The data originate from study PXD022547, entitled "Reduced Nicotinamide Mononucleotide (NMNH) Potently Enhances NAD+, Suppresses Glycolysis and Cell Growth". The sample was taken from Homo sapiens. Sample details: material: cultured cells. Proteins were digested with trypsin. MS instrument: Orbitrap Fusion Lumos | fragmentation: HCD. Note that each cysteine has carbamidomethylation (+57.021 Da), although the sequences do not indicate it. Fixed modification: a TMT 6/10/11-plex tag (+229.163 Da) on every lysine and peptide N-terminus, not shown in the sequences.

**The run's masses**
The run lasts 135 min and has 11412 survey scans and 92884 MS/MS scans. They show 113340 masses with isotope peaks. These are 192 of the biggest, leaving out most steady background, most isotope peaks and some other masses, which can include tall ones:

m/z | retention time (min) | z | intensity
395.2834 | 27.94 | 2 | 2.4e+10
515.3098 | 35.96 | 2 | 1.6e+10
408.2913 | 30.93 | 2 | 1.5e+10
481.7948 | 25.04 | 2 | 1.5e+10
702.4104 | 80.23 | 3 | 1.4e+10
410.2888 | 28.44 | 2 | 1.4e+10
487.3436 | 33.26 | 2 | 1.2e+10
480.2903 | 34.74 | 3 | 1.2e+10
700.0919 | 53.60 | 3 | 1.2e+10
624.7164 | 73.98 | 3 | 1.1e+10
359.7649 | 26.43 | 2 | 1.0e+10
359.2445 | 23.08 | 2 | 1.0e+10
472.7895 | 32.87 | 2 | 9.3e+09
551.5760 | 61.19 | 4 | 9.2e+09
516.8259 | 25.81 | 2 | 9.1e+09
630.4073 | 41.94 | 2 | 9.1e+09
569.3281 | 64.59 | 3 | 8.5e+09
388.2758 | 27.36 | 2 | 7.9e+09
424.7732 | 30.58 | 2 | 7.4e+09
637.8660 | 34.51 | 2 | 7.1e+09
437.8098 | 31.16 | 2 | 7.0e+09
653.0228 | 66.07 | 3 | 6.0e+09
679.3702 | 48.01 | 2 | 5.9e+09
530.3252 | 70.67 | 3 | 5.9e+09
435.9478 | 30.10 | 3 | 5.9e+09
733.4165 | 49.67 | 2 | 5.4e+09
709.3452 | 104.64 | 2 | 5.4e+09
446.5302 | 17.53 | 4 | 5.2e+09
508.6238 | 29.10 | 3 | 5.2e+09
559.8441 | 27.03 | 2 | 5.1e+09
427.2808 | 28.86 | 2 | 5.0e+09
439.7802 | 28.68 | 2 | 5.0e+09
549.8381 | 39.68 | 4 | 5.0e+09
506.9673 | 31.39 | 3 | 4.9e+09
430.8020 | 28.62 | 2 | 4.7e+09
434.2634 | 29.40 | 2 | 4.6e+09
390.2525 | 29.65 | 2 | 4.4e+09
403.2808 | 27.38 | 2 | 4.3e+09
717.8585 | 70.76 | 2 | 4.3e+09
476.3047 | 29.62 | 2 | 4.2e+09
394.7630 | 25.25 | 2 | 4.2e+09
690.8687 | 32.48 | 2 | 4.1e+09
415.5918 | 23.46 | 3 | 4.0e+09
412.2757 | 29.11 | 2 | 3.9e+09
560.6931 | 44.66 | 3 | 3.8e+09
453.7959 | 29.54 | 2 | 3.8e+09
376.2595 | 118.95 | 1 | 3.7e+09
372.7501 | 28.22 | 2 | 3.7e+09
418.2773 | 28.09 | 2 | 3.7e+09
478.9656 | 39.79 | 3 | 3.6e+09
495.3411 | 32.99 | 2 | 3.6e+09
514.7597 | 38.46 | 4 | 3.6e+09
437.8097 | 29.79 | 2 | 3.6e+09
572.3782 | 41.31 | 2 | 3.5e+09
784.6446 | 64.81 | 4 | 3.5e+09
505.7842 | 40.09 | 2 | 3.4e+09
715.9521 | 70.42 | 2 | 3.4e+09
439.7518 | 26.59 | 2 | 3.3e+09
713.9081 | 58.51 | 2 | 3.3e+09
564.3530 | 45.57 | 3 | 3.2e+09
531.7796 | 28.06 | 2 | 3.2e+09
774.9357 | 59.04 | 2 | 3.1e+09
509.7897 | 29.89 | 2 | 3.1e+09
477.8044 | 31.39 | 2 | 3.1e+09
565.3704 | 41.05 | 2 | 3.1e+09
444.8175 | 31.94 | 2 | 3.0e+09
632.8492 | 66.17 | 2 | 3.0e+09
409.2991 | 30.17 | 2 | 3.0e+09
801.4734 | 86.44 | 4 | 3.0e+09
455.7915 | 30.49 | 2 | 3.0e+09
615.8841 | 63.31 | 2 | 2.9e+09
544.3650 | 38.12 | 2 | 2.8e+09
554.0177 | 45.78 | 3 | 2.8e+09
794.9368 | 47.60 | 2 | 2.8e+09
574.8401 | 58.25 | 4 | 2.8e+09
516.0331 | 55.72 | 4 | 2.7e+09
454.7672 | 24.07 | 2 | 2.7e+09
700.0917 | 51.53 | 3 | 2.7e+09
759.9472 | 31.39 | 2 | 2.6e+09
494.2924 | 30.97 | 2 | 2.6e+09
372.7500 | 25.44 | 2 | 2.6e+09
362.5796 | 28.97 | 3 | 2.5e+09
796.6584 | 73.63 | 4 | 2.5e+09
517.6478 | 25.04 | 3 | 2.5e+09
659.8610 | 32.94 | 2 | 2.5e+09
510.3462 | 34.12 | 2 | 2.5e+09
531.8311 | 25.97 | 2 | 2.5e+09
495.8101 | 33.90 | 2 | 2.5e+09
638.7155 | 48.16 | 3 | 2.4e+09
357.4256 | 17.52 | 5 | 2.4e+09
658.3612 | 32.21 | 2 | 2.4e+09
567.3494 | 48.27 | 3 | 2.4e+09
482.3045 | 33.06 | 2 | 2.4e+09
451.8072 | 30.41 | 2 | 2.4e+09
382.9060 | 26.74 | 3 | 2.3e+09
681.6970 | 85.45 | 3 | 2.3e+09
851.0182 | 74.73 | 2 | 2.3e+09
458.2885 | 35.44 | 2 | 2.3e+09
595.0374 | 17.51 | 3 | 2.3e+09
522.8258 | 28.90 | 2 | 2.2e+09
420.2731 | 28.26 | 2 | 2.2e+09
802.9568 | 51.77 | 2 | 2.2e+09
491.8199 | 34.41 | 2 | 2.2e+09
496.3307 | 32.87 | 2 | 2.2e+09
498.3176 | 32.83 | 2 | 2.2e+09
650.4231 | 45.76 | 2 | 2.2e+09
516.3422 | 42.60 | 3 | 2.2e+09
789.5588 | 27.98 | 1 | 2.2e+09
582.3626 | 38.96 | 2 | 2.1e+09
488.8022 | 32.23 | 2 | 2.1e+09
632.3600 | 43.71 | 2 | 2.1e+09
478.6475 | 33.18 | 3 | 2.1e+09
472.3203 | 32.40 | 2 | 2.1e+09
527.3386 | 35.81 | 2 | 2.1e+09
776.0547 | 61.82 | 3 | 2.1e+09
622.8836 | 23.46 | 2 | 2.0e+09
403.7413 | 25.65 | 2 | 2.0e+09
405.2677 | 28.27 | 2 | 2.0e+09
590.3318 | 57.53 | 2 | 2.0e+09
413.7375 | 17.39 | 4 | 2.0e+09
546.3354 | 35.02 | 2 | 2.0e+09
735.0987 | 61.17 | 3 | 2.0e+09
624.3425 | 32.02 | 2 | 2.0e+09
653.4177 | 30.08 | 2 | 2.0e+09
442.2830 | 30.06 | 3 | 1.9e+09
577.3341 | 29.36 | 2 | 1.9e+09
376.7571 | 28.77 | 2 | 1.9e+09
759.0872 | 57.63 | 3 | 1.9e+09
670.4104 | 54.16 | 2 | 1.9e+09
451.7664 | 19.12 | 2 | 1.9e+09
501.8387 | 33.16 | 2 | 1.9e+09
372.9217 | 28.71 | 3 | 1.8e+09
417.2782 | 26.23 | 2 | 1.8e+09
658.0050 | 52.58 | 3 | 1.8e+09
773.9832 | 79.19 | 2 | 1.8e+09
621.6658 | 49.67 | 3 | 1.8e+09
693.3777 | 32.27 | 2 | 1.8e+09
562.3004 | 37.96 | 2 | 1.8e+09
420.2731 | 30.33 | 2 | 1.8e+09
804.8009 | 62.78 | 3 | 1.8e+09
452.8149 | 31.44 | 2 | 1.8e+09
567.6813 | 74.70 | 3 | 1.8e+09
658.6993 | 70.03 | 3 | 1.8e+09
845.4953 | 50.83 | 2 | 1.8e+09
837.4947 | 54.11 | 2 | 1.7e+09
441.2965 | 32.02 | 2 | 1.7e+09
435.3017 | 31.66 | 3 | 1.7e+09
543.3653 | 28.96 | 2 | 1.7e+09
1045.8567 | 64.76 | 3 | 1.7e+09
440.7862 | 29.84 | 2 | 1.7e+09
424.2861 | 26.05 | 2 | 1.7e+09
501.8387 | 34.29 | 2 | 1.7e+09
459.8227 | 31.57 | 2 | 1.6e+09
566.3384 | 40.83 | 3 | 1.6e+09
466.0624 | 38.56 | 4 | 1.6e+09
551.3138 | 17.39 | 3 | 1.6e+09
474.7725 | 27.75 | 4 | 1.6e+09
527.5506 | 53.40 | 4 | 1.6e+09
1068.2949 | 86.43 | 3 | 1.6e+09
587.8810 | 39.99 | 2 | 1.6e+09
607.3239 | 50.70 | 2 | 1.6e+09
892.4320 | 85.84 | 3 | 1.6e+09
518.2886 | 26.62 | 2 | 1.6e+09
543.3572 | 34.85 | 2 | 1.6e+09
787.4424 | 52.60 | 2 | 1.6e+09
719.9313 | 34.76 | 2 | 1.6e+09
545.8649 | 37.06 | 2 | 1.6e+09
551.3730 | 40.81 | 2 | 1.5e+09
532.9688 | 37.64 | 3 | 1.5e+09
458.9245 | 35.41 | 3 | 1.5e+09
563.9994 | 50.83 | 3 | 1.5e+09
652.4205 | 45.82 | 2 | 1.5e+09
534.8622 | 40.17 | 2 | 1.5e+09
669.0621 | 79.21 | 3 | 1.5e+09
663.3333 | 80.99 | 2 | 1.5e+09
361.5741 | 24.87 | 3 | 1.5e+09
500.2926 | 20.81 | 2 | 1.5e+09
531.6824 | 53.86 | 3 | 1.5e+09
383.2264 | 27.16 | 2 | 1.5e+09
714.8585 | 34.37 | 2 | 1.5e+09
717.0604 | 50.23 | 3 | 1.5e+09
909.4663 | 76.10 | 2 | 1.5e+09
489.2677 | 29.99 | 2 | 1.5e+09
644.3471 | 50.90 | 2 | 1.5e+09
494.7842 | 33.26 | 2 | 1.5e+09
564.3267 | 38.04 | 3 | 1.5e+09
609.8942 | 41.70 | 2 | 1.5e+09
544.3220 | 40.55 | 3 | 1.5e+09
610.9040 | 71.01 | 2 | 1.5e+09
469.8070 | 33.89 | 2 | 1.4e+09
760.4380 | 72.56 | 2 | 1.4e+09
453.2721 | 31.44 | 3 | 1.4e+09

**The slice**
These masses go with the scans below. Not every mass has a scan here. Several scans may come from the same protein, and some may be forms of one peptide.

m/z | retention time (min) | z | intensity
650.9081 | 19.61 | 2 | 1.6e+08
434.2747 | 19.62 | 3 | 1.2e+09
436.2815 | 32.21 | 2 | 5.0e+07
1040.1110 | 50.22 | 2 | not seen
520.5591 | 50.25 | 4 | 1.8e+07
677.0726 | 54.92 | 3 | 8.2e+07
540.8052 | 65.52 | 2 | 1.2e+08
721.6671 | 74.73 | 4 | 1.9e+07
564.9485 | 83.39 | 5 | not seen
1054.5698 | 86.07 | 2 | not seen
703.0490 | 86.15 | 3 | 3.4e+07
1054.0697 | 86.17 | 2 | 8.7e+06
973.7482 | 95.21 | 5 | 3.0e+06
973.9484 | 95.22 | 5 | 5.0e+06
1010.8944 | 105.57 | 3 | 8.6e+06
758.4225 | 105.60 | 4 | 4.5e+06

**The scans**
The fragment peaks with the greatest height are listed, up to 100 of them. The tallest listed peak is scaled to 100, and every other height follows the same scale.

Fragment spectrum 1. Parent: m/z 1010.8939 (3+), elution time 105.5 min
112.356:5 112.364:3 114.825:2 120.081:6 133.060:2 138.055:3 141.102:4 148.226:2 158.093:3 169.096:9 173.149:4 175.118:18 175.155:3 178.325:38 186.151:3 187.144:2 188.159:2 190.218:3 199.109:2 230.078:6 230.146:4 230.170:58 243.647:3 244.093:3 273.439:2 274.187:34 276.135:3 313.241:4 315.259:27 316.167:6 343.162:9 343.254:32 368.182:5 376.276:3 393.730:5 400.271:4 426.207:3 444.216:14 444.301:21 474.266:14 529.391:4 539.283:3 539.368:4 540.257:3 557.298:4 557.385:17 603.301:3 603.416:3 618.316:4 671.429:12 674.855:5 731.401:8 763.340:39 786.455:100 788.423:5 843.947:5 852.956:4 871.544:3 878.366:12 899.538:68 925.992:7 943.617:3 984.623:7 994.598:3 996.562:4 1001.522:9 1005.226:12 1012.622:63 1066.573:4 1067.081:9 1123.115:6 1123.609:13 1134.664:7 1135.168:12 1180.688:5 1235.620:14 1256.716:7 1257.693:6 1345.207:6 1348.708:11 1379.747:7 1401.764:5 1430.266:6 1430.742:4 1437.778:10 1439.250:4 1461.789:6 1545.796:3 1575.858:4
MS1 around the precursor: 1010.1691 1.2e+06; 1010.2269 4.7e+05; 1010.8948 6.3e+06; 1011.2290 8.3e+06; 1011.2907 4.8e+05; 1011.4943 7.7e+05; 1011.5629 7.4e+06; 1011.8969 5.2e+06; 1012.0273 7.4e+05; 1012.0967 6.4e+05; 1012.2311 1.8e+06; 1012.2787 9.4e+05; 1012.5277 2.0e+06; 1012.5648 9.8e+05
Peptide matches:
1) ITLNDLIPAFQNLLKDCEAEVR (secure)
From: Serine/threonine-protein phosphatase 2A 65 kDa regulatory subunit A beta isoform (PPP2R1B, P30154)
Identified fragments: 175.118 = y1+ +R, 274.187 = y2+ +V, 474.266 = y4+ +AE, 763.340 = y6+ +CE, 878.366 = y7+ +D, 1235.620 = y8+ +K, 618.316 = y8++, 1348.708 = y9+ +L, 674.855 = y9++, 1461.789 = y10+ +L, 731.401 = y10++, 788.423 = y11++ +N, 925.992 = y13++ +FQ, 1066.573 = y16++ +IPA, 1123.115 = y17++ +L, 343.254 = b1+ +I, 444.301 = b2+ +T, 557.385 = b3+ +L, 671.429 = b4+ +N, 786.455 = b5+ +D, 899.538 = b6+ +L, 1012.622 = b7+ +I, 1134.664 = b16++, 158.093 = y1-NH3+, 1001.522 = y15-NH3++, 315.259 = a1+, 529.391 = a3+, 871.544 = a6+, 984.623 = a7+, 1005.226 = p-NH3+++, 141.102 = internal PA-CO, 169.096 = internal PA, 230.078 = internal ND, 276.135 = internal FQ, 316.167 = internal PAF, 343.162 = internal LND, 120.081 = immonium F, 230.170 = intact tag, 1067.081 = y16++ isotope, 1123.609 = y17++ isotope, 1135.168 = b16++ isotope

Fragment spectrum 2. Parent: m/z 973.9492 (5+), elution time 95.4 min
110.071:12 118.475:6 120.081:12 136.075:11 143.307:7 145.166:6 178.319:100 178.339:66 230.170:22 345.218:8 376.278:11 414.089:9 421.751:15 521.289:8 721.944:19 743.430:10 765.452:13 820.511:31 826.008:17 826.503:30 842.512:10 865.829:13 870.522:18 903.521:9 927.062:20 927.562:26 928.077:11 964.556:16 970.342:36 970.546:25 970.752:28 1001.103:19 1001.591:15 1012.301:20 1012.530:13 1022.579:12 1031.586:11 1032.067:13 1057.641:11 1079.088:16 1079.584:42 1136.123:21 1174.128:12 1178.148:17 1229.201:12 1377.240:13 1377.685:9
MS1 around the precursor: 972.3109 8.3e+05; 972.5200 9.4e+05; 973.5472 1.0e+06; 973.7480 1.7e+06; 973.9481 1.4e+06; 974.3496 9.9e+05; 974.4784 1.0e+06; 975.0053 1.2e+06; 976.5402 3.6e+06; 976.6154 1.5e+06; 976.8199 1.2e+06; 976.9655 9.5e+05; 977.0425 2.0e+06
Peptide matches:
1) GGGALSAVAATKSPIIFIGTGEHIDDFEPFKTQPFISK with an M+2 precursor (probable)
From: Signal recognition particle subunit SRP54 (SRP54, P61011)
Identified fragments: 376.278 = y1+ +K, 820.511 = y5+, 826.008 = y10++, 1079.088 = y14++, 743.430 = b7+, 721.944 = b12++, 765.452 = b13++ +S, 870.522 = b15++ +PI, 927.062 = b16++ +I, 1229.201 = b22++, 110.071 = immonium H, 120.081 = immonium F, 230.170 = intact tag, 826.503 = y10++ isotope, 927.562 = b16++ isotope, 1079.584 = y14++ isotope

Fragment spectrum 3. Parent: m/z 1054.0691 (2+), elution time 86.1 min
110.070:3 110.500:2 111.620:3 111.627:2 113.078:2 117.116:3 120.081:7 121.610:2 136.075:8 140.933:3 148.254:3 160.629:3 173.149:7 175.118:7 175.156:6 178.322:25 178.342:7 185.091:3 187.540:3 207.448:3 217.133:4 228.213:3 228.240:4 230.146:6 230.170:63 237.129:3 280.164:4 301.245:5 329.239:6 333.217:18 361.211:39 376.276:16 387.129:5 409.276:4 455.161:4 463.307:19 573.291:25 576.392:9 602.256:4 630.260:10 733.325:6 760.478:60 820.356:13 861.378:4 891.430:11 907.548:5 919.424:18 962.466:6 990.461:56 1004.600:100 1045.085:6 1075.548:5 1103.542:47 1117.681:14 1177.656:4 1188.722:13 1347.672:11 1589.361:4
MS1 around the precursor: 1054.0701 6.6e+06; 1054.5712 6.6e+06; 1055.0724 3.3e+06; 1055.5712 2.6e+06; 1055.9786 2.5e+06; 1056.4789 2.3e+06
Peptide matches:
1) MPDCSVALPFPSISK (secure)
From: Mediator of DNA damage checkpoint protein 1 (MDC1, Q14676)
Identified fragments: 376.276 = y1+ +K, 463.307 = y2+ +S, 576.392 = y3+ +I, 760.478 = y5+ +PS, 907.548 = y6+ +F, 1004.600 = y7+ +P, 1117.681 = y8+ +L, 1188.722 = y9+ +A, 361.211 = b1+ +M, 573.291 = b3+ +PD, 733.325 = b4+ +C, 820.356 = b5+ +S, 919.424 = b6+ +V, 990.461 = b7+ +A, 1103.542 = b8+ +L, 1347.672 = b10+ +PF, 333.217 = a1+, 891.430 = a6+, 962.466 = a7+, 1075.548 = a8+, 185.091 = internal PS, 630.260 = internal PDCSVA, 120.081 = immonium F, 230.170 = intact tag

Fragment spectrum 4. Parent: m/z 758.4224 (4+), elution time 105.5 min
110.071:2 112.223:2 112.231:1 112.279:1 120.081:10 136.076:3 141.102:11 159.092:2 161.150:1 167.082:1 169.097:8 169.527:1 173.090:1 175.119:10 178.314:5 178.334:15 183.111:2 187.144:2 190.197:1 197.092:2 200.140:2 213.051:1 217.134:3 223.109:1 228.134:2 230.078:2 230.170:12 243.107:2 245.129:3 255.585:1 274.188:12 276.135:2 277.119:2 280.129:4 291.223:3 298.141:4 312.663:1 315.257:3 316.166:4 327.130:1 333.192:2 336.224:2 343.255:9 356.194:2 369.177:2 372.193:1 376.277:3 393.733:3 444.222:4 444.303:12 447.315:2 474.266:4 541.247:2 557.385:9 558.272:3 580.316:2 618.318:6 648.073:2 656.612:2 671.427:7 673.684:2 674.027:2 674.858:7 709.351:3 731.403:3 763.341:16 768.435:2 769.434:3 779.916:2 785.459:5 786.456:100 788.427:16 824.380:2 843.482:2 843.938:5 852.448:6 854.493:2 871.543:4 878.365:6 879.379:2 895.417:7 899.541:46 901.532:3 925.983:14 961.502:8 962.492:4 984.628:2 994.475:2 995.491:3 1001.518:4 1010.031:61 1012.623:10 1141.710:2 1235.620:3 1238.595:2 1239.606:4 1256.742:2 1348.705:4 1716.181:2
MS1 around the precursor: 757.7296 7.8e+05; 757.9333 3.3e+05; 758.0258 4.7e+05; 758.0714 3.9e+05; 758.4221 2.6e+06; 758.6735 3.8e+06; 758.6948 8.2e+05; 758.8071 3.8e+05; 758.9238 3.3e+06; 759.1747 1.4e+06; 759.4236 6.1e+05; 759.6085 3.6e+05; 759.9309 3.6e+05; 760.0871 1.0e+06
Same neutral mass as scan 1, at another charge and at about the same time. Shared peaks include that scan's y7+, y8+, y8++, y9+, y9++, y10++, y11++ and y13++.
Peptide matches:
1) ITLNDLIPAFQNLLKDCEAEVR (secure)
From: Serine/threonine-protein phosphatase 2A 65 kDa regulatory subunit A beta isoform (PPP2R1B, P30154)
Identified fragments: 175.119 = y1+ +R, 274.188 = y2+ +V, 474.266 = y4+ +AE, 763.341 = y6+ +CE, 878.365 = y7+ +D, 1235.620 = y8+ +K, 618.318 = y8++, 1348.705 = y9+ +L, 674.858 = y9++, 731.403 = y10++ +L, 788.427 = y11++ +N, 852.448 = y12++ +Q, 925.983 = y13++ +F, 961.502 = y14++ +A, 1010.031 = y15++ +P, 673.684 = y15+++, 343.255 = b1+ +I, 444.303 = b2+ +T, 557.385 = b3+ +L, 671.427 = b4+ +N, 786.456 = b5+ +D, 899.541 = b6+ +L, 1012.623 = b7+ +I, 779.916 = y11-NH3++, 843.938 = y12-NH3++, 1001.518 = y15-NH3++, 769.434 = b5-NH3+, 315.257 = a1+, 871.543 = a6+, 984.628 = a7+, 141.102 = internal PA-CO, 169.097 = internal PA, 200.140 = internal LN-CO, 228.134 = internal LN, 230.078 = internal ND, 243.107 = internal QN, 276.135 = internal FQ, 316.166 = internal PAF, 356.194 = internal QNL, 444.222 = internal PAFQ, 120.081 = immonium F, 230.170 = intact tag

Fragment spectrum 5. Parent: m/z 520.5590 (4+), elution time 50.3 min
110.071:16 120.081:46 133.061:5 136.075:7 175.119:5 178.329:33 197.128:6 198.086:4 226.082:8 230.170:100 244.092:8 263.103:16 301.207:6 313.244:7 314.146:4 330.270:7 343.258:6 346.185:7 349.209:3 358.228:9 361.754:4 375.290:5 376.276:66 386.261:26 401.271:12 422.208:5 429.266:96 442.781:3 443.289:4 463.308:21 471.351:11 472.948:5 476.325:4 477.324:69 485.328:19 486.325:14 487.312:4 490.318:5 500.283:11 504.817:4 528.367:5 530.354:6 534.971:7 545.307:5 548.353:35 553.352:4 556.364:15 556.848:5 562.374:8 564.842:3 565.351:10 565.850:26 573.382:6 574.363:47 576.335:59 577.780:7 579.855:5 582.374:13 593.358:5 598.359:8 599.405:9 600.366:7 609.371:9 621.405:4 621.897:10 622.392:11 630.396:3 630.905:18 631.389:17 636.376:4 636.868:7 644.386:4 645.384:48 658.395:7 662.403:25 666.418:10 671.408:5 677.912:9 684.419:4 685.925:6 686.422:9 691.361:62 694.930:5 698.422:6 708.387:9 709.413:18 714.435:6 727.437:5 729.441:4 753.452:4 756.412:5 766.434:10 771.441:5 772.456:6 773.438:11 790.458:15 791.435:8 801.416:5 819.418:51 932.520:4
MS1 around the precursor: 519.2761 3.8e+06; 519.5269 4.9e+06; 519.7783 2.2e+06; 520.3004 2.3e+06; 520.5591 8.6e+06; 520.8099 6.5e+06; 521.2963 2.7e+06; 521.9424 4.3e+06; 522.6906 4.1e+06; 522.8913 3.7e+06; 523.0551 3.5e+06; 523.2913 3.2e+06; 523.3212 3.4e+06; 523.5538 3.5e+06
Peptide matches:
1) AGAFDQLKQNATK (secure)
From: Signal recognition particle subunit SRP54 (SRP54, P61011)
Identified fragments: 376.276 = y1+ +K, 477.324 = y2+ +T, 662.403 = y4+ +NA, 790.458 = y5+ +Q, 574.363 = y6++ +K, 630.905 = y7++ +L, 694.930 = y8++ +Q, 301.207 = b1+ +A, 358.228 = b2+ +G, 429.266 = b3+ +A, 576.335 = b4+ +F, 691.361 = b5+ +D, 819.418 = b6+ +Q, 645.384 = b8++ +LK, 709.413 = b9++ +Q, 766.434 = b10++ +N, 530.354 = y3-H2O+, 644.386 = y4-H2O+, 772.456 = y5-H2O+, 773.438 = y5-NH3+, 565.850 = y6-NH3++, 621.897 = y7-H2O++, 622.392 = y7-NH3++, 685.925 = y8-H2O++, 686.422 = y8-NH3++, 801.416 = b6-H2O+, 636.376 = b8-H2O++, 636.868 = b8-NH3++, 401.271 = a3+, 244.092 = internal DQ, 263.103 = internal FD, 314.146 = internal QNA, 471.351 = internal LK, 486.325 = internal KQ, 599.405 = internal QLK, 600.366 = internal KQN, 671.408 = internal KQNA, 714.435 = internal DQLK, 120.081 = immonium F, 230.170 = intact tag

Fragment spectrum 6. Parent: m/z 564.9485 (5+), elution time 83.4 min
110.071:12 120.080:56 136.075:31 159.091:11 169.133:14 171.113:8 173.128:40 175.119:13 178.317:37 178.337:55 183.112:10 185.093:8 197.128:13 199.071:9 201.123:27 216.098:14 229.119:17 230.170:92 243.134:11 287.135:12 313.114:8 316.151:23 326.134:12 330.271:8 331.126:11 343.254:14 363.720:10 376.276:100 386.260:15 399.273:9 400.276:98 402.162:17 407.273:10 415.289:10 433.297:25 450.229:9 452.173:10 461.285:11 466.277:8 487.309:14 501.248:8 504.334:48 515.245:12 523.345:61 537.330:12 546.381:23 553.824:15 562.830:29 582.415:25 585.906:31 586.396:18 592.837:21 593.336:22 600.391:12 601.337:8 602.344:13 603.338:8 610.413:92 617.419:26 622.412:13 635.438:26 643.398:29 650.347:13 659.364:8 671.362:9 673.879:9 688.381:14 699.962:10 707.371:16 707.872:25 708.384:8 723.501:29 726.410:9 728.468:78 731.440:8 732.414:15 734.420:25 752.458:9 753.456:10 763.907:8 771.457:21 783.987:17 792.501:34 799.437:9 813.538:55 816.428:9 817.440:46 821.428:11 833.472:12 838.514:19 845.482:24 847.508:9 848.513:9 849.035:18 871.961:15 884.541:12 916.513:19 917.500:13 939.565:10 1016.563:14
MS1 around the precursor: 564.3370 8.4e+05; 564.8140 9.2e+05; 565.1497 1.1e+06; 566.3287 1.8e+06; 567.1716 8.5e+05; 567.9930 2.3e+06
Peptide matches:
1) IGPILDTNALQGEVKPVLQK (secure)
From: Serine/threonine-protein phosphatase 2A 65 kDa regulatory subunit A beta isoform (PPP2R1B, P30154)
Identified fragments: 376.276 = y1+ +K, 504.334 = y2+ +Q, 617.419 = y3+ +L, 813.538 = y5+ +PV, 407.273 = y5++, 585.906 = y6++ +K, 635.438 = y7++ +V, 699.962 = y8++ +E, 728.468 = y9++ +G, 792.501 = y10++ +Q, 849.035 = y11++ +L, 343.254 = b1+ +I, 400.276 = b2+ +G, 610.413 = b4+ +PI, 723.501 = b5+ +L, 838.514 = b6+ +D, 939.565 = b7+ +T, 487.309 = y2-NH3+, 600.391 = y3-NH3+, 783.987 = y10-NH3++, 582.415 = a4+, 287.135 = internal TNA, 313.114 = internal DTN-H2O, 331.126 = internal DTN, 402.162 = internal DTNA, 643.398 = internal GEVK, 230.170 = intact tag

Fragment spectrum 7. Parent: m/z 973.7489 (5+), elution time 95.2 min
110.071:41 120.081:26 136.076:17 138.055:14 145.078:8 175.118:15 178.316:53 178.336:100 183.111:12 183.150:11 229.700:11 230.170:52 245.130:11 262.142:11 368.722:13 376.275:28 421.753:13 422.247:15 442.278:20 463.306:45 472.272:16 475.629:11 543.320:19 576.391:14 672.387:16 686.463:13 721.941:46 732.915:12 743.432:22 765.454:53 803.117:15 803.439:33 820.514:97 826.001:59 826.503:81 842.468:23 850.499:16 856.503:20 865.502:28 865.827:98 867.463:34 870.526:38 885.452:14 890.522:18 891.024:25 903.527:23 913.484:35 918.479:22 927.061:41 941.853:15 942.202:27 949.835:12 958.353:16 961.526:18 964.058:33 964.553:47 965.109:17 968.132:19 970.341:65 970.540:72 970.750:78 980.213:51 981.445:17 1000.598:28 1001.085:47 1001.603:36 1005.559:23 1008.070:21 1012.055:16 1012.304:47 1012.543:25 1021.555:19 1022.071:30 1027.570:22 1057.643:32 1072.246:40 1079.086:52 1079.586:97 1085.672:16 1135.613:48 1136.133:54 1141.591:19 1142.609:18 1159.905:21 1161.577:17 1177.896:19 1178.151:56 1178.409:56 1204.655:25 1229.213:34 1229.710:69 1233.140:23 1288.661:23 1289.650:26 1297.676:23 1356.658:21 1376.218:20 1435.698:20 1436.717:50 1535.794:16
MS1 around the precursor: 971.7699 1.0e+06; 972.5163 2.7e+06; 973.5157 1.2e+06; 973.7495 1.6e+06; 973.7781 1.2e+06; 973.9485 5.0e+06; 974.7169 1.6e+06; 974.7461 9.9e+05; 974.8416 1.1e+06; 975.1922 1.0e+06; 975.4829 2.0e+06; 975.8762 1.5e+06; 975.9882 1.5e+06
Peptide matches:
1) GGGALSAVAATKSPIIFIGTGEHIDDFEPFKTQPFISK with an M+1 precursor (secure)
From: Signal recognition particle subunit SRP54 (SRP54, P61011)
Identified fragments: 376.275 = y1+ +K, 463.306 = y2+ +S, 576.391 = y3+ +I, 820.514 = y5+ +PF, 826.001 = y10++, 890.522 = y11++ +E, 964.058 = y12++ +F, 1079.086 = y14++ +DD, 1135.613 = y15++ +I, 803.117 = y16+++ +H, 1376.218 = y20++, 472.272 = b4+, 672.387 = b6+ +LS, 743.432 = b7+ +A, 721.941 = b12++, 765.454 = b13++ +S, 870.526 = b15++ +PI, 927.061 = b16++ +I, 1000.598 = b17++ +F, 1229.213 = b22++, 865.502 = b23+++ +H, 1288.661 = y18-NH3++, 110.071 = immonium H, 120.081 = immonium F, 230.170 = intact tag, 826.503 = y10++ isotope, 891.024 = y11++ isotope, 964.553 = y12++ isotope, 1079.586 = y14++ isotope, 1229.710 = b22++ isotope

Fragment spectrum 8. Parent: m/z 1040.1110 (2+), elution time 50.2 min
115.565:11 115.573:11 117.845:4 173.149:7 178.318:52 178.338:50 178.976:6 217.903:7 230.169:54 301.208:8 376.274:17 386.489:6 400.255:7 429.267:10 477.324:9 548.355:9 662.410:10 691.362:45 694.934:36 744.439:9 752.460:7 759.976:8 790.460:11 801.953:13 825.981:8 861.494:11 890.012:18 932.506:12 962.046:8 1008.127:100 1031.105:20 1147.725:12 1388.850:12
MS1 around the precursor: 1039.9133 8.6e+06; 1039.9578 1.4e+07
The same neutral mass as scan 5, at another charge and at about the same time. Shared peaks include that scan's b1+, b3+, b5+, y1+, y2+, y4+, y5+ and y8++.
Peptide matches:
1) AGAFDQLKQNATK (secure)
From: Signal recognition particle subunit SRP54 (SRP54, P61011)
Identified fragments: 376.274 = y1+ +K, 477.324 = y2+ +T, 548.355 = y3+ +A, 662.410 = y4+ +N, 790.460 = y5+ +Q, 1147.725 = y6+ +K, 1388.850 = y8+ +QL, 694.934 = y8++, 752.460 = y9++ +D, 825.981 = y10++ +F, 861.494 = y11++ +A, 890.012 = y12++ +G, 301.208 = b1+ +A, 429.267 = b3+ +GA, 691.362 = b5+ +FD, 932.506 = b7+ +QL, 801.953 = b11++, 1031.105 = p-H2O++, 230.169 = intact tag

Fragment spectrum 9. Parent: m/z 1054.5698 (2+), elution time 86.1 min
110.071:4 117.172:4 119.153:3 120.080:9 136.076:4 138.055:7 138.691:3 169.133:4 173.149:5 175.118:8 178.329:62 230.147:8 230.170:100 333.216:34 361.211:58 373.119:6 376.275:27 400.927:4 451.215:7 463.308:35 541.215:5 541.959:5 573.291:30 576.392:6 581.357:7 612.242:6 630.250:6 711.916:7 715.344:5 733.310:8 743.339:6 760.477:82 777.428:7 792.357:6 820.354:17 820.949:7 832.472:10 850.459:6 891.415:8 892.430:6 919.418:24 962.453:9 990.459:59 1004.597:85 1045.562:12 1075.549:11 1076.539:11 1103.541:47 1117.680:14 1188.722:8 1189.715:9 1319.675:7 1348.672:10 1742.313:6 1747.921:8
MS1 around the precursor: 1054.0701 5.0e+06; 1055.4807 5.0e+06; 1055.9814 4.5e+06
Peptide matches:
1) MPDCSVALPFPSISK with an M+1 precursor (secure)
From: Mediator of DNA damage checkpoint protein 1 (MDC1, Q14676)
Identified fragments: 376.275 = y1+ +K, 463.308 = y2+ +S, 576.392 = y3+ +I, 760.477 = y5+ +PS, 1004.597 = y7+ +PF, 1117.680 = y8+ +L, 1188.722 = y9+ +A, 361.211 = b1+ +M, 573.291 = b3+ +PD, 820.354 = b5+ +CS, 919.418 = b6+ +V, 990.459 = b7+ +A, 1103.541 = b8+ +L, 333.216 = a1+, 792.357 = a5+, 1075.549 = a8+, 1045.562 = p-NH3++, 373.119 = internal PDC, 120.080 = immonium F, 230.170 = intact tag, 1189.715 = y9+ isotope

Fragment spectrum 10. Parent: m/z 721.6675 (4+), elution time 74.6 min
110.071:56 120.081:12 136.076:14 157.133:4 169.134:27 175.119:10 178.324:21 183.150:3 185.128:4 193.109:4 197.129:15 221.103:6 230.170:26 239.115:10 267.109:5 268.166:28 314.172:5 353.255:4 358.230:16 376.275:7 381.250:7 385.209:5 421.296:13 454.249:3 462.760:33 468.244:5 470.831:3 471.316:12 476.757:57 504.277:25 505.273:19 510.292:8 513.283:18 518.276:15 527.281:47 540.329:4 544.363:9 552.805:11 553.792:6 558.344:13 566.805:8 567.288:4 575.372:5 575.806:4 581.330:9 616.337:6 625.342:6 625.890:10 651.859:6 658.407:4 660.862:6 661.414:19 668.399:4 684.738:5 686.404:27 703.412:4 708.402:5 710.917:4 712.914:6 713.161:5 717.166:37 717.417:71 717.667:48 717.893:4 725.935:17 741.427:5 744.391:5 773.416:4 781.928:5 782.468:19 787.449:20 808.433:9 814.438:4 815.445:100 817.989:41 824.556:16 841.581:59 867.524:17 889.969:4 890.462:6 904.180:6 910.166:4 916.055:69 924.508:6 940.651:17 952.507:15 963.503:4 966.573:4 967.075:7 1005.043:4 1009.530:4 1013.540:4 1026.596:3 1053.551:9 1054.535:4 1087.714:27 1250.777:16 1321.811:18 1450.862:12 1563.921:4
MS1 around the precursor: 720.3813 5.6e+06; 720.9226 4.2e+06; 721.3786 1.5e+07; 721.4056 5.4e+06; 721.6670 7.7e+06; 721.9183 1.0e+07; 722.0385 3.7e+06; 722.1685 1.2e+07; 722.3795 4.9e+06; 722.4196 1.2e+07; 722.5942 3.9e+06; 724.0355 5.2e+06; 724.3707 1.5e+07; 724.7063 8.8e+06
Peptide matches:
1) QISQEHTPVALEAYFVPLVKR (secure)
From: Serine/threonine-protein phosphatase 2A 65 kDa regulatory subunit A beta isoform (PPP2R1B, P30154)
Identified fragments: 175.119 = y1+ +R, 841.581 = y5+, 421.296 = y5++, 940.651 = y6+ +V, 470.831 = y6++, 1087.714 = y7+ +F, 544.363 = y7++, 1250.777 = y8+ +Y, 625.890 = y8++, 1321.811 = y9+ +A, 661.414 = y9++, 1450.862 = y10+ +E, 725.935 = y10++, 782.468 = y11++ +L, 817.989 = y12++ +A, 867.524 = y13++ +V, 916.055 = y14++ +P, 966.573 = y15++ +T, 358.230 = b1+ +Q, 471.316 = b2+ +I, 558.344 = b3+ +S, 686.404 = b4+ +Q, 815.445 = b5+ +E, 952.507 = b6+ +H, 476.757 = b6++, 1053.551 = b7+ +T, 527.281 = b7++, 575.806 = b8++ +P, 625.342 = b9++ +V, 660.862 = b10++ +A, 781.928 = b12++ +LE, 824.556 = y5-NH3+, 1026.596 = y16-NH3++, 540.329 = b3-H2O+, 668.399 = b4-H2O+, 468.244 = b6-NH3++, 518.276 = b7-H2O++, 566.805 = b8-H2O++, 567.288 = b8-NH3++, 616.337 = b9-H2O++, 651.859 = b10-H2O++, 708.402 = b11-H2O++, 773.416 = b12-NH3++, 808.433 = b13-H2O++, 889.969 = b14-H2O++, 890.462 = b14-NH3++, 963.503 = b15-H2O++, 1013.540 = b16-NH3++, 658.407 = a4+, 787.449 = a5+, 924.508 = a6+, 717.166 = p-H2O++++, 717.417 = p-NH3++++, 157.133 = internal AL-CO, 169.134 = internal PV-CO, 185.128 = internal AL, 197.129 = internal PV, 221.103 = internal HT-H2O, 239.115 = internal HT, 267.109 = internal EH, 268.166 = internal PVA, 314.172 = internal ALE, 381.250 = internal PVAL, 385.209 = internal ALEA, 510.292 = internal PVALE, 581.330 = internal PVALEA, 110.071 = immonium H, 120.081 = immonium F, 136.076 = immonium Y, 230.170 = intact tag, 717.667 = p-NH3++++ isotope, 967.075 = y15++ isotope

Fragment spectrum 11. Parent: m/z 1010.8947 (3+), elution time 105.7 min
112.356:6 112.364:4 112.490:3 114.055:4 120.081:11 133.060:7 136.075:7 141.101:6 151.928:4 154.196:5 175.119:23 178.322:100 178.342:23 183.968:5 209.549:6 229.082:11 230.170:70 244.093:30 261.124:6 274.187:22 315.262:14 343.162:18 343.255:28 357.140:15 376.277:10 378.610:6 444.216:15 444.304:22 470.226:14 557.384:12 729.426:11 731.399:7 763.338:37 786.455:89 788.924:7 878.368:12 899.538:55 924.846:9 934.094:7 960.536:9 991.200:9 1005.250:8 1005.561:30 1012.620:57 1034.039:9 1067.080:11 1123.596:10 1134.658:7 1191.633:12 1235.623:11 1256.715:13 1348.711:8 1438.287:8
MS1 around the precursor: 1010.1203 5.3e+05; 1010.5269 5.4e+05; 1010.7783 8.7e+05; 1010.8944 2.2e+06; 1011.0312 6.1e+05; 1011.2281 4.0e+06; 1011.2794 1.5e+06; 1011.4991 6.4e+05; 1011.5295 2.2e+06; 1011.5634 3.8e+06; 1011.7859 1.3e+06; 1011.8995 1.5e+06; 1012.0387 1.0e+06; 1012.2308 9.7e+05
Same neutral mass as scan 4, in a different charge state and at about the same time. Recurring here: that scan's b7+, y1+, y2+, y6+, y7+, y8+, y9+ and y10++.
Peptide matches:
1) ITLNDLIPAFQNLLKDCEAEVR (secure)
From: Serine/threonine-protein phosphatase 2A 65 kDa regulatory subunit A beta isoform (PPP2R1B, P30154)
Identified fragments: 175.119 = y1+ +R, 274.187 = y2+ +V, 763.338 = y6+, 878.368 = y7+ +D, 1235.623 = y8+ +K, 1348.711 = y9+ +L, 731.399 = y10++ +L, 343.255 = b1+ +I, 444.304 = b2+ +T, 557.384 = b3+ +L, 786.455 = b5+ +ND, 899.538 = b6+ +L, 1012.620 = b7+ +I, 1134.658 = b16++, 315.262 = a1+, 343.162 = internal LND, 120.081 = immonium F, 230.170 = intact tag

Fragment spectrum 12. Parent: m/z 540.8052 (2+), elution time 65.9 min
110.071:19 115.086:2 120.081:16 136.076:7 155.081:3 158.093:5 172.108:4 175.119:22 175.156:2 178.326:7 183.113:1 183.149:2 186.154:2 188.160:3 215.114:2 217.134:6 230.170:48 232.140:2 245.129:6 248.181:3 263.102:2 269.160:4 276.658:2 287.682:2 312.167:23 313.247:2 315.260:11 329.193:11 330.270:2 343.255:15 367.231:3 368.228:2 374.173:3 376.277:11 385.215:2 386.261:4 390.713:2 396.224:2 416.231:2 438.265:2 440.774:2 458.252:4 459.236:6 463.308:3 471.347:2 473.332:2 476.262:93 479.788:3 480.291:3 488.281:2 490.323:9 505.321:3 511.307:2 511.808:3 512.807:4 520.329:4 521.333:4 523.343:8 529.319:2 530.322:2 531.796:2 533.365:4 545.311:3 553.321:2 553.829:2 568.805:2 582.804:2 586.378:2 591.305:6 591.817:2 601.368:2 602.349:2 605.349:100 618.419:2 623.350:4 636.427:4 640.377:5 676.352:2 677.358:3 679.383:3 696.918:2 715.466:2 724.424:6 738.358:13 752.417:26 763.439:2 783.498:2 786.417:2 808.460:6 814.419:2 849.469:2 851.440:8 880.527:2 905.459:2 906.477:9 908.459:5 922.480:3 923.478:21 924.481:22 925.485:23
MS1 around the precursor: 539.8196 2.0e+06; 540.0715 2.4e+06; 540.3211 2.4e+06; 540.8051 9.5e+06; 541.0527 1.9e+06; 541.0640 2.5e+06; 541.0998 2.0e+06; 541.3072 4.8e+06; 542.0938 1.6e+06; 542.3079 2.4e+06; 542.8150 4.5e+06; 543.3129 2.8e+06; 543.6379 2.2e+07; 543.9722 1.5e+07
Peptide matches:
1) LFDFPGR (secure)
From: Protein RCC2 (RCC2, Q9P258)
Identified fragments: 175.119 = y1+ +R, 232.140 = y2+ +G, 329.193 = y3+ +P, 476.262 = y4+ +F, 738.358 = y6+ +FD, 343.255 = b1+ +L, 490.323 = b2+ +F, 605.349 = b3+ +D, 752.417 = b4+ +F, 849.469 = b5+ +P, 158.093 = y1-NH3+, 215.114 = y2-NH3+, 312.167 = y3-NH3+, 458.252 = y4-H2O+, 459.236 = y4-NH3+, 315.260 = a1+, 724.424 = a4+, 531.796 = p-H2O++, 155.081 = internal PG, 217.134 = internal FP-CO, 245.129 = internal FP, 263.102 = internal FD, 120.081 = immonium F, 230.170 = intact tag

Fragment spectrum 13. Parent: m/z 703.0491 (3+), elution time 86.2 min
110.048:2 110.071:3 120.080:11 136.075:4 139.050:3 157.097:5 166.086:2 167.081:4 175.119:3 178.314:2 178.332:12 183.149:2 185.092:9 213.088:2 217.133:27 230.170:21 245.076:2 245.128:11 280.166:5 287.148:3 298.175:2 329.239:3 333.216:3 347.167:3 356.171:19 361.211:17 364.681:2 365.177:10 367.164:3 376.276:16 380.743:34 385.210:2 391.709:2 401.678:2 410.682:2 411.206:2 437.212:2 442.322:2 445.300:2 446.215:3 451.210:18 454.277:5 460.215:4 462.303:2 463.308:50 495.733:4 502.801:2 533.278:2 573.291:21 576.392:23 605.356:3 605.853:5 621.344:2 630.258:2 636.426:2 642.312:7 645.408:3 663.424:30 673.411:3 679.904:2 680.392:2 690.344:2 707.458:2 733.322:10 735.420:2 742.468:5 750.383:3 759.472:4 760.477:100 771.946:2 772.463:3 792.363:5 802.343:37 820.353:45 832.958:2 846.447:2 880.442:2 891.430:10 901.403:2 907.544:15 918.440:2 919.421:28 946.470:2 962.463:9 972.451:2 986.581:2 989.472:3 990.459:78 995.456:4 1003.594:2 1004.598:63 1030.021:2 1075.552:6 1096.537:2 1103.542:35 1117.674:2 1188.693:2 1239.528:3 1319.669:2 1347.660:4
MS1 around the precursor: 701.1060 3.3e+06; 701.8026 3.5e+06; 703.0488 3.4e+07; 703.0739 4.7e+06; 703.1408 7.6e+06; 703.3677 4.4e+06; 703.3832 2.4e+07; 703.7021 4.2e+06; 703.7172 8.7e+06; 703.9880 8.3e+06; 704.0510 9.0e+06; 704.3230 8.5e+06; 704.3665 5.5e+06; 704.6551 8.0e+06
Same neutral mass as scan 3, in a different charge state and at about the same time. Shared peaks include scan 3's b10+, y1+, y2+, y3+, y5+, y6+, y7+ and y8+.
Peptide matches:
1) MPDCSVALPFPSISK (secure)
From: Mediator of DNA damage checkpoint protein 1 (MDC1, Q14676)
Identified fragments: 376.276 = y1+ +K, 463.308 = y2+ +S, 576.392 = y3+ +I, 663.424 = y4+ +S, 760.477 = y5+ +P, 380.743 = y5++, 907.544 = y6+ +F, 454.277 = y6++, 1004.598 = y7+ +P, 502.801 = y7++, 1117.674 = y8+ +L, 361.211 = b1+ +M, 573.291 = b3+ +PD, 733.322 = b4+ +C, 820.353 = b5+ +S, 919.421 = b6+ +V, 990.459 = b7+ +A, 1103.542 = b8+ +L, 1347.660 = b10+ +PF, 445.300 = y2-H2O+, 645.408 = y4-H2O+, 742.468 = y5-H2O+, 986.581 = y7-H2O+, 802.343 = b5-H2O+, 901.403 = b6-H2O+, 972.451 = b7-H2O+, 333.216 = a1+, 792.363 = a5+, 891.430 = a6+, 962.463 = a7+, 1075.552 = a8+, 1319.669 = a10+, 157.097 = internal PS-CO, 167.081 = internal PS-H2O, 185.092 = internal PS, 213.088 = internal PD, 217.133 = internal PF-CO, 245.128 = internal PF, 280.166 = internal PSI-H2O, 298.175 = internal PSI, 385.210 = internal PSIS, 630.258 = internal PDCSVA, 120.080 = immonium F, 230.170 = intact tag

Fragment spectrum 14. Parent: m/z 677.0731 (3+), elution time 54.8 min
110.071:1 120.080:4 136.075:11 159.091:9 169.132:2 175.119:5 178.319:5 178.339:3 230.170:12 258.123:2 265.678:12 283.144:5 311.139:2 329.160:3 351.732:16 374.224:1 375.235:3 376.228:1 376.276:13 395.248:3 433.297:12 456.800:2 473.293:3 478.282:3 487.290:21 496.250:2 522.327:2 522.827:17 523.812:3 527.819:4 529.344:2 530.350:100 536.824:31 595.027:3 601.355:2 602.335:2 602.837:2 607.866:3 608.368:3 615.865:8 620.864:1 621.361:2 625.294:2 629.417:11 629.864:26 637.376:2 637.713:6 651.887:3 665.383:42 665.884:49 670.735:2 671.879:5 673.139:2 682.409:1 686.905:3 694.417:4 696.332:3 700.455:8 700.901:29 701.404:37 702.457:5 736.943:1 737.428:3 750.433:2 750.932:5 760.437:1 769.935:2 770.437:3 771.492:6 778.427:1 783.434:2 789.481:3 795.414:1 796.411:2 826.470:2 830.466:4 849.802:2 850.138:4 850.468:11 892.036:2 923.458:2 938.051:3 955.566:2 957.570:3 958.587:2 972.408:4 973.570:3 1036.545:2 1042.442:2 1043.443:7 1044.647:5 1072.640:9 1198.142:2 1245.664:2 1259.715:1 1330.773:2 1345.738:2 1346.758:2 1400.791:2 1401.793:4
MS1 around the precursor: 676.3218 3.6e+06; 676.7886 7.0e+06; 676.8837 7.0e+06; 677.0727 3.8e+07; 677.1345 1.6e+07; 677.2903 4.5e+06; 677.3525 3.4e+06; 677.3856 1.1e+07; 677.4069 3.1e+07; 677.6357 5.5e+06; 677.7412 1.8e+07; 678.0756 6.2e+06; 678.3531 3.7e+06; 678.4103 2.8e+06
Peptide matches: no peptide assigned
A peptide near this m/z would explain some peaks: QKASGDSARPVLLQVAESAYR, charge 4, m/z 676.88; its peaks: 175.119 = y1+, 496.250 = y4+, 625.294 = y5+, 696.332 = y6+, 923.458 = y8+, 1036.545 = y9+, 1345.738 = y12+

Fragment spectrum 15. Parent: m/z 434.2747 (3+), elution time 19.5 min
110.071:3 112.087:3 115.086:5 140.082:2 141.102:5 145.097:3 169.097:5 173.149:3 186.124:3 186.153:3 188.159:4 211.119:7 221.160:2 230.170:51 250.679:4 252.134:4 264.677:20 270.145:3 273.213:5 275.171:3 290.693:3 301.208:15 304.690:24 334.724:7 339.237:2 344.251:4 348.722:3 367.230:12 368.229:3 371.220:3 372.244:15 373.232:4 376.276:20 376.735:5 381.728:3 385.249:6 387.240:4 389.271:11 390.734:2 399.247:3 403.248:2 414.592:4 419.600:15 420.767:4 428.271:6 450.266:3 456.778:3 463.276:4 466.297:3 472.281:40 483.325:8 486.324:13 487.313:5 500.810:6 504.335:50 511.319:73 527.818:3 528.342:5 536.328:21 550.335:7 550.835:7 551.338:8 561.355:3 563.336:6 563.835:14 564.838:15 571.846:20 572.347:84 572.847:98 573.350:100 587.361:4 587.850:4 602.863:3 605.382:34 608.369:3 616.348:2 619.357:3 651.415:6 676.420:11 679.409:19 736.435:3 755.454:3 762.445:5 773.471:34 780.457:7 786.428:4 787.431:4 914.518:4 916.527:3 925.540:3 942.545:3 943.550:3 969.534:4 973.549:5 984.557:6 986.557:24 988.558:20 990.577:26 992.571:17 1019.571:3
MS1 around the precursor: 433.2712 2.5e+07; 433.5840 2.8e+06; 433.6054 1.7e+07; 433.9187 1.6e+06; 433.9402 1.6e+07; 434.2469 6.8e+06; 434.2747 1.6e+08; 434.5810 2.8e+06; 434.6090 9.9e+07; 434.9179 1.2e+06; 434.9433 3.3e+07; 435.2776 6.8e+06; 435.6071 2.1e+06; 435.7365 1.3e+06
Peptide matches:
1) AARPATAGK (secure)
From: Protein RCC2 (RCC2, Q9P258)
Identified fragments: 376.276 = y1+ +K, 504.335 = y3+ +AG, 605.382 = y4+ +T, 676.420 = y5+ +A, 773.471 = y6+ +P, 387.240 = y6++, 500.810 = y8++ +AR, 301.208 = b1+ +A, 372.244 = b2+ +A, 528.342 = b3+ +R, 264.677 = b3++, 348.722 = b5++ +PA, 399.247 = b6++ +T, 925.540 = b8+ +AG, 463.276 = b8++, 486.324 = y3-H2O+, 487.313 = y3-NH3+, 456.778 = y7-NH3++, 511.319 = b3-NH3+, 608.369 = b4-NH3+, 304.690 = b4-NH3++, 679.409 = b5-NH3+, 780.457 = b6-NH3+, 390.734 = b6-NH3++, 273.213 = a1+, 344.251 = a2+, 428.271 = p-H2O+++, 252.134 = internal PAT-H2O, 270.145 = internal PAT, 112.087 = immonium R-NH3, 230.170 = intact tag

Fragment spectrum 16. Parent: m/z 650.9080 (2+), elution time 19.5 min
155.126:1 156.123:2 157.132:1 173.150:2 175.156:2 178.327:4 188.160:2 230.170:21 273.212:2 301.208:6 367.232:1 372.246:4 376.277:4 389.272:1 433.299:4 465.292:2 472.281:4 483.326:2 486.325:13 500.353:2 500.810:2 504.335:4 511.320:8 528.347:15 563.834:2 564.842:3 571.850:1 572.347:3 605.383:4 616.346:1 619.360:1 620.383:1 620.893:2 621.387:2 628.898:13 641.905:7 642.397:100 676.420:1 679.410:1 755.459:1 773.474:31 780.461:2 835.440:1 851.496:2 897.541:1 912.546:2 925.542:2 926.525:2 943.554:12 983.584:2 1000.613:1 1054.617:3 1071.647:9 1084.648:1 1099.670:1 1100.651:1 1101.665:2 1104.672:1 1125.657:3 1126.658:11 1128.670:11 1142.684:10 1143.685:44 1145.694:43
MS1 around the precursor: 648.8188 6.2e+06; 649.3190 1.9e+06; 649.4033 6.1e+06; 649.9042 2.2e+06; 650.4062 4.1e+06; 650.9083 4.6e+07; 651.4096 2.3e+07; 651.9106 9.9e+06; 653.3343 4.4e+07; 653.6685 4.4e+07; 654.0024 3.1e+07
The same neutral mass as scan 15, in a different charge state and at about the same time. Recurring here: scan 15's b3+, b8+, y1+, y3+, y4+, y5+, y6+ and y8++.
Peptide matches:
1) AARPATAGK (secure)
From: Protein RCC2 (RCC2, Q9P258)
Identified fragments: 376.277 = y1+ +K, 433.299 = y2+ +G, 504.335 = y3+ +A, 605.383 = y4+ +T, 676.420 = y5+ +A, 773.474 = y6+ +P, 465.292 = y7++ +R, 1000.613 = y8+ +A, 500.810 = y8++, 301.208 = b1+ +A, 372.246 = b2+ +A, 528.347 = b3+ +R, 925.542 = b8+, 486.325 = y3-H2O+, 755.459 = y6-H2O+, 912.546 = y7-NH3+, 983.584 = y8-NH3+, 511.320 = b3-NH3+, 679.410 = b5-NH3+, 780.461 = b6-NH3+, 851.496 = b7-NH3+, 273.212 = a1+, 500.353 = a3+, 641.905 = p-H2O++, 642.397 = p-NH3++, 230.170 = intact tag

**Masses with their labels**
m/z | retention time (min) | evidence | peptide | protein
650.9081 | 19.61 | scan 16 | AARPATAGK | RCC2
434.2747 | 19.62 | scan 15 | AARPATAGK | RCC2
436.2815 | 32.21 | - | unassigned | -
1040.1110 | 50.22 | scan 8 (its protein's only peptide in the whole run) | AGAFDQLKQNATK | SRP54 (rests on one peptide)
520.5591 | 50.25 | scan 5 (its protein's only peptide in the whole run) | AGAFDQLKQNATK | SRP54 (rests on one peptide)
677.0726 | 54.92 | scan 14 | unassigned | -
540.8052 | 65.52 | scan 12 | LFDFPGR | RCC2
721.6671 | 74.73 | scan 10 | QISQEHTPVALEAYFVPLVKR | PPP2R1B
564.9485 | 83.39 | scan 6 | IGPILDTNALQGEVKPVLQK | PPP2R1B
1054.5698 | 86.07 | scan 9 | MPDCSVALPFPSISK with an M+1 precursor | MDC1
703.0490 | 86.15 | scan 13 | MPDCSVALPFPSISK | MDC1
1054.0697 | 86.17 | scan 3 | MPDCSVALPFPSISK | MDC1
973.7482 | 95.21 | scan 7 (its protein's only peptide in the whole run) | GGGALSAVAATKSPIIFIGTGEHIDDFEPFKTQPFISK with an M+1 precursor | SRP54 (rests on one peptide)
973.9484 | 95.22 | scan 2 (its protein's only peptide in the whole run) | GGGALSAVAATKSPIIFIGTGEHIDDFEPFKTQPFISK with an M+2 precursor | SRP54 (rests on one peptide)
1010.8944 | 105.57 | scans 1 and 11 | ITLNDLIPAFQNLLKDCEAEVR | PPP2R1B
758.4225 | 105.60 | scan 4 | ITLNDLIPAFQNLLKDCEAEVR | PPP2R1B

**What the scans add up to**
- Scans 1, 4, 6, 10 and 11: 3 peptides of Serine/threonine-protein phosphatase 2A 65 kDa regulatory subunit A beta isoform (PPP2R1B, P30154). These scans cover residues 126-146, 290-311 and 559-578 of its 601 residues.
- Scans 2, 5, 7 and 8: 2 peptides of Signal recognition particle subunit SRP54 (SRP54, P61011). These scans cover residues 142-154 and 256-293 of its 504 residues.
- Scans 12, 15 and 16: 2 peptides of Protein RCC2 (RCC2, Q9P258). These scans cover residues 69-77 and 378-384 of its 522 residues.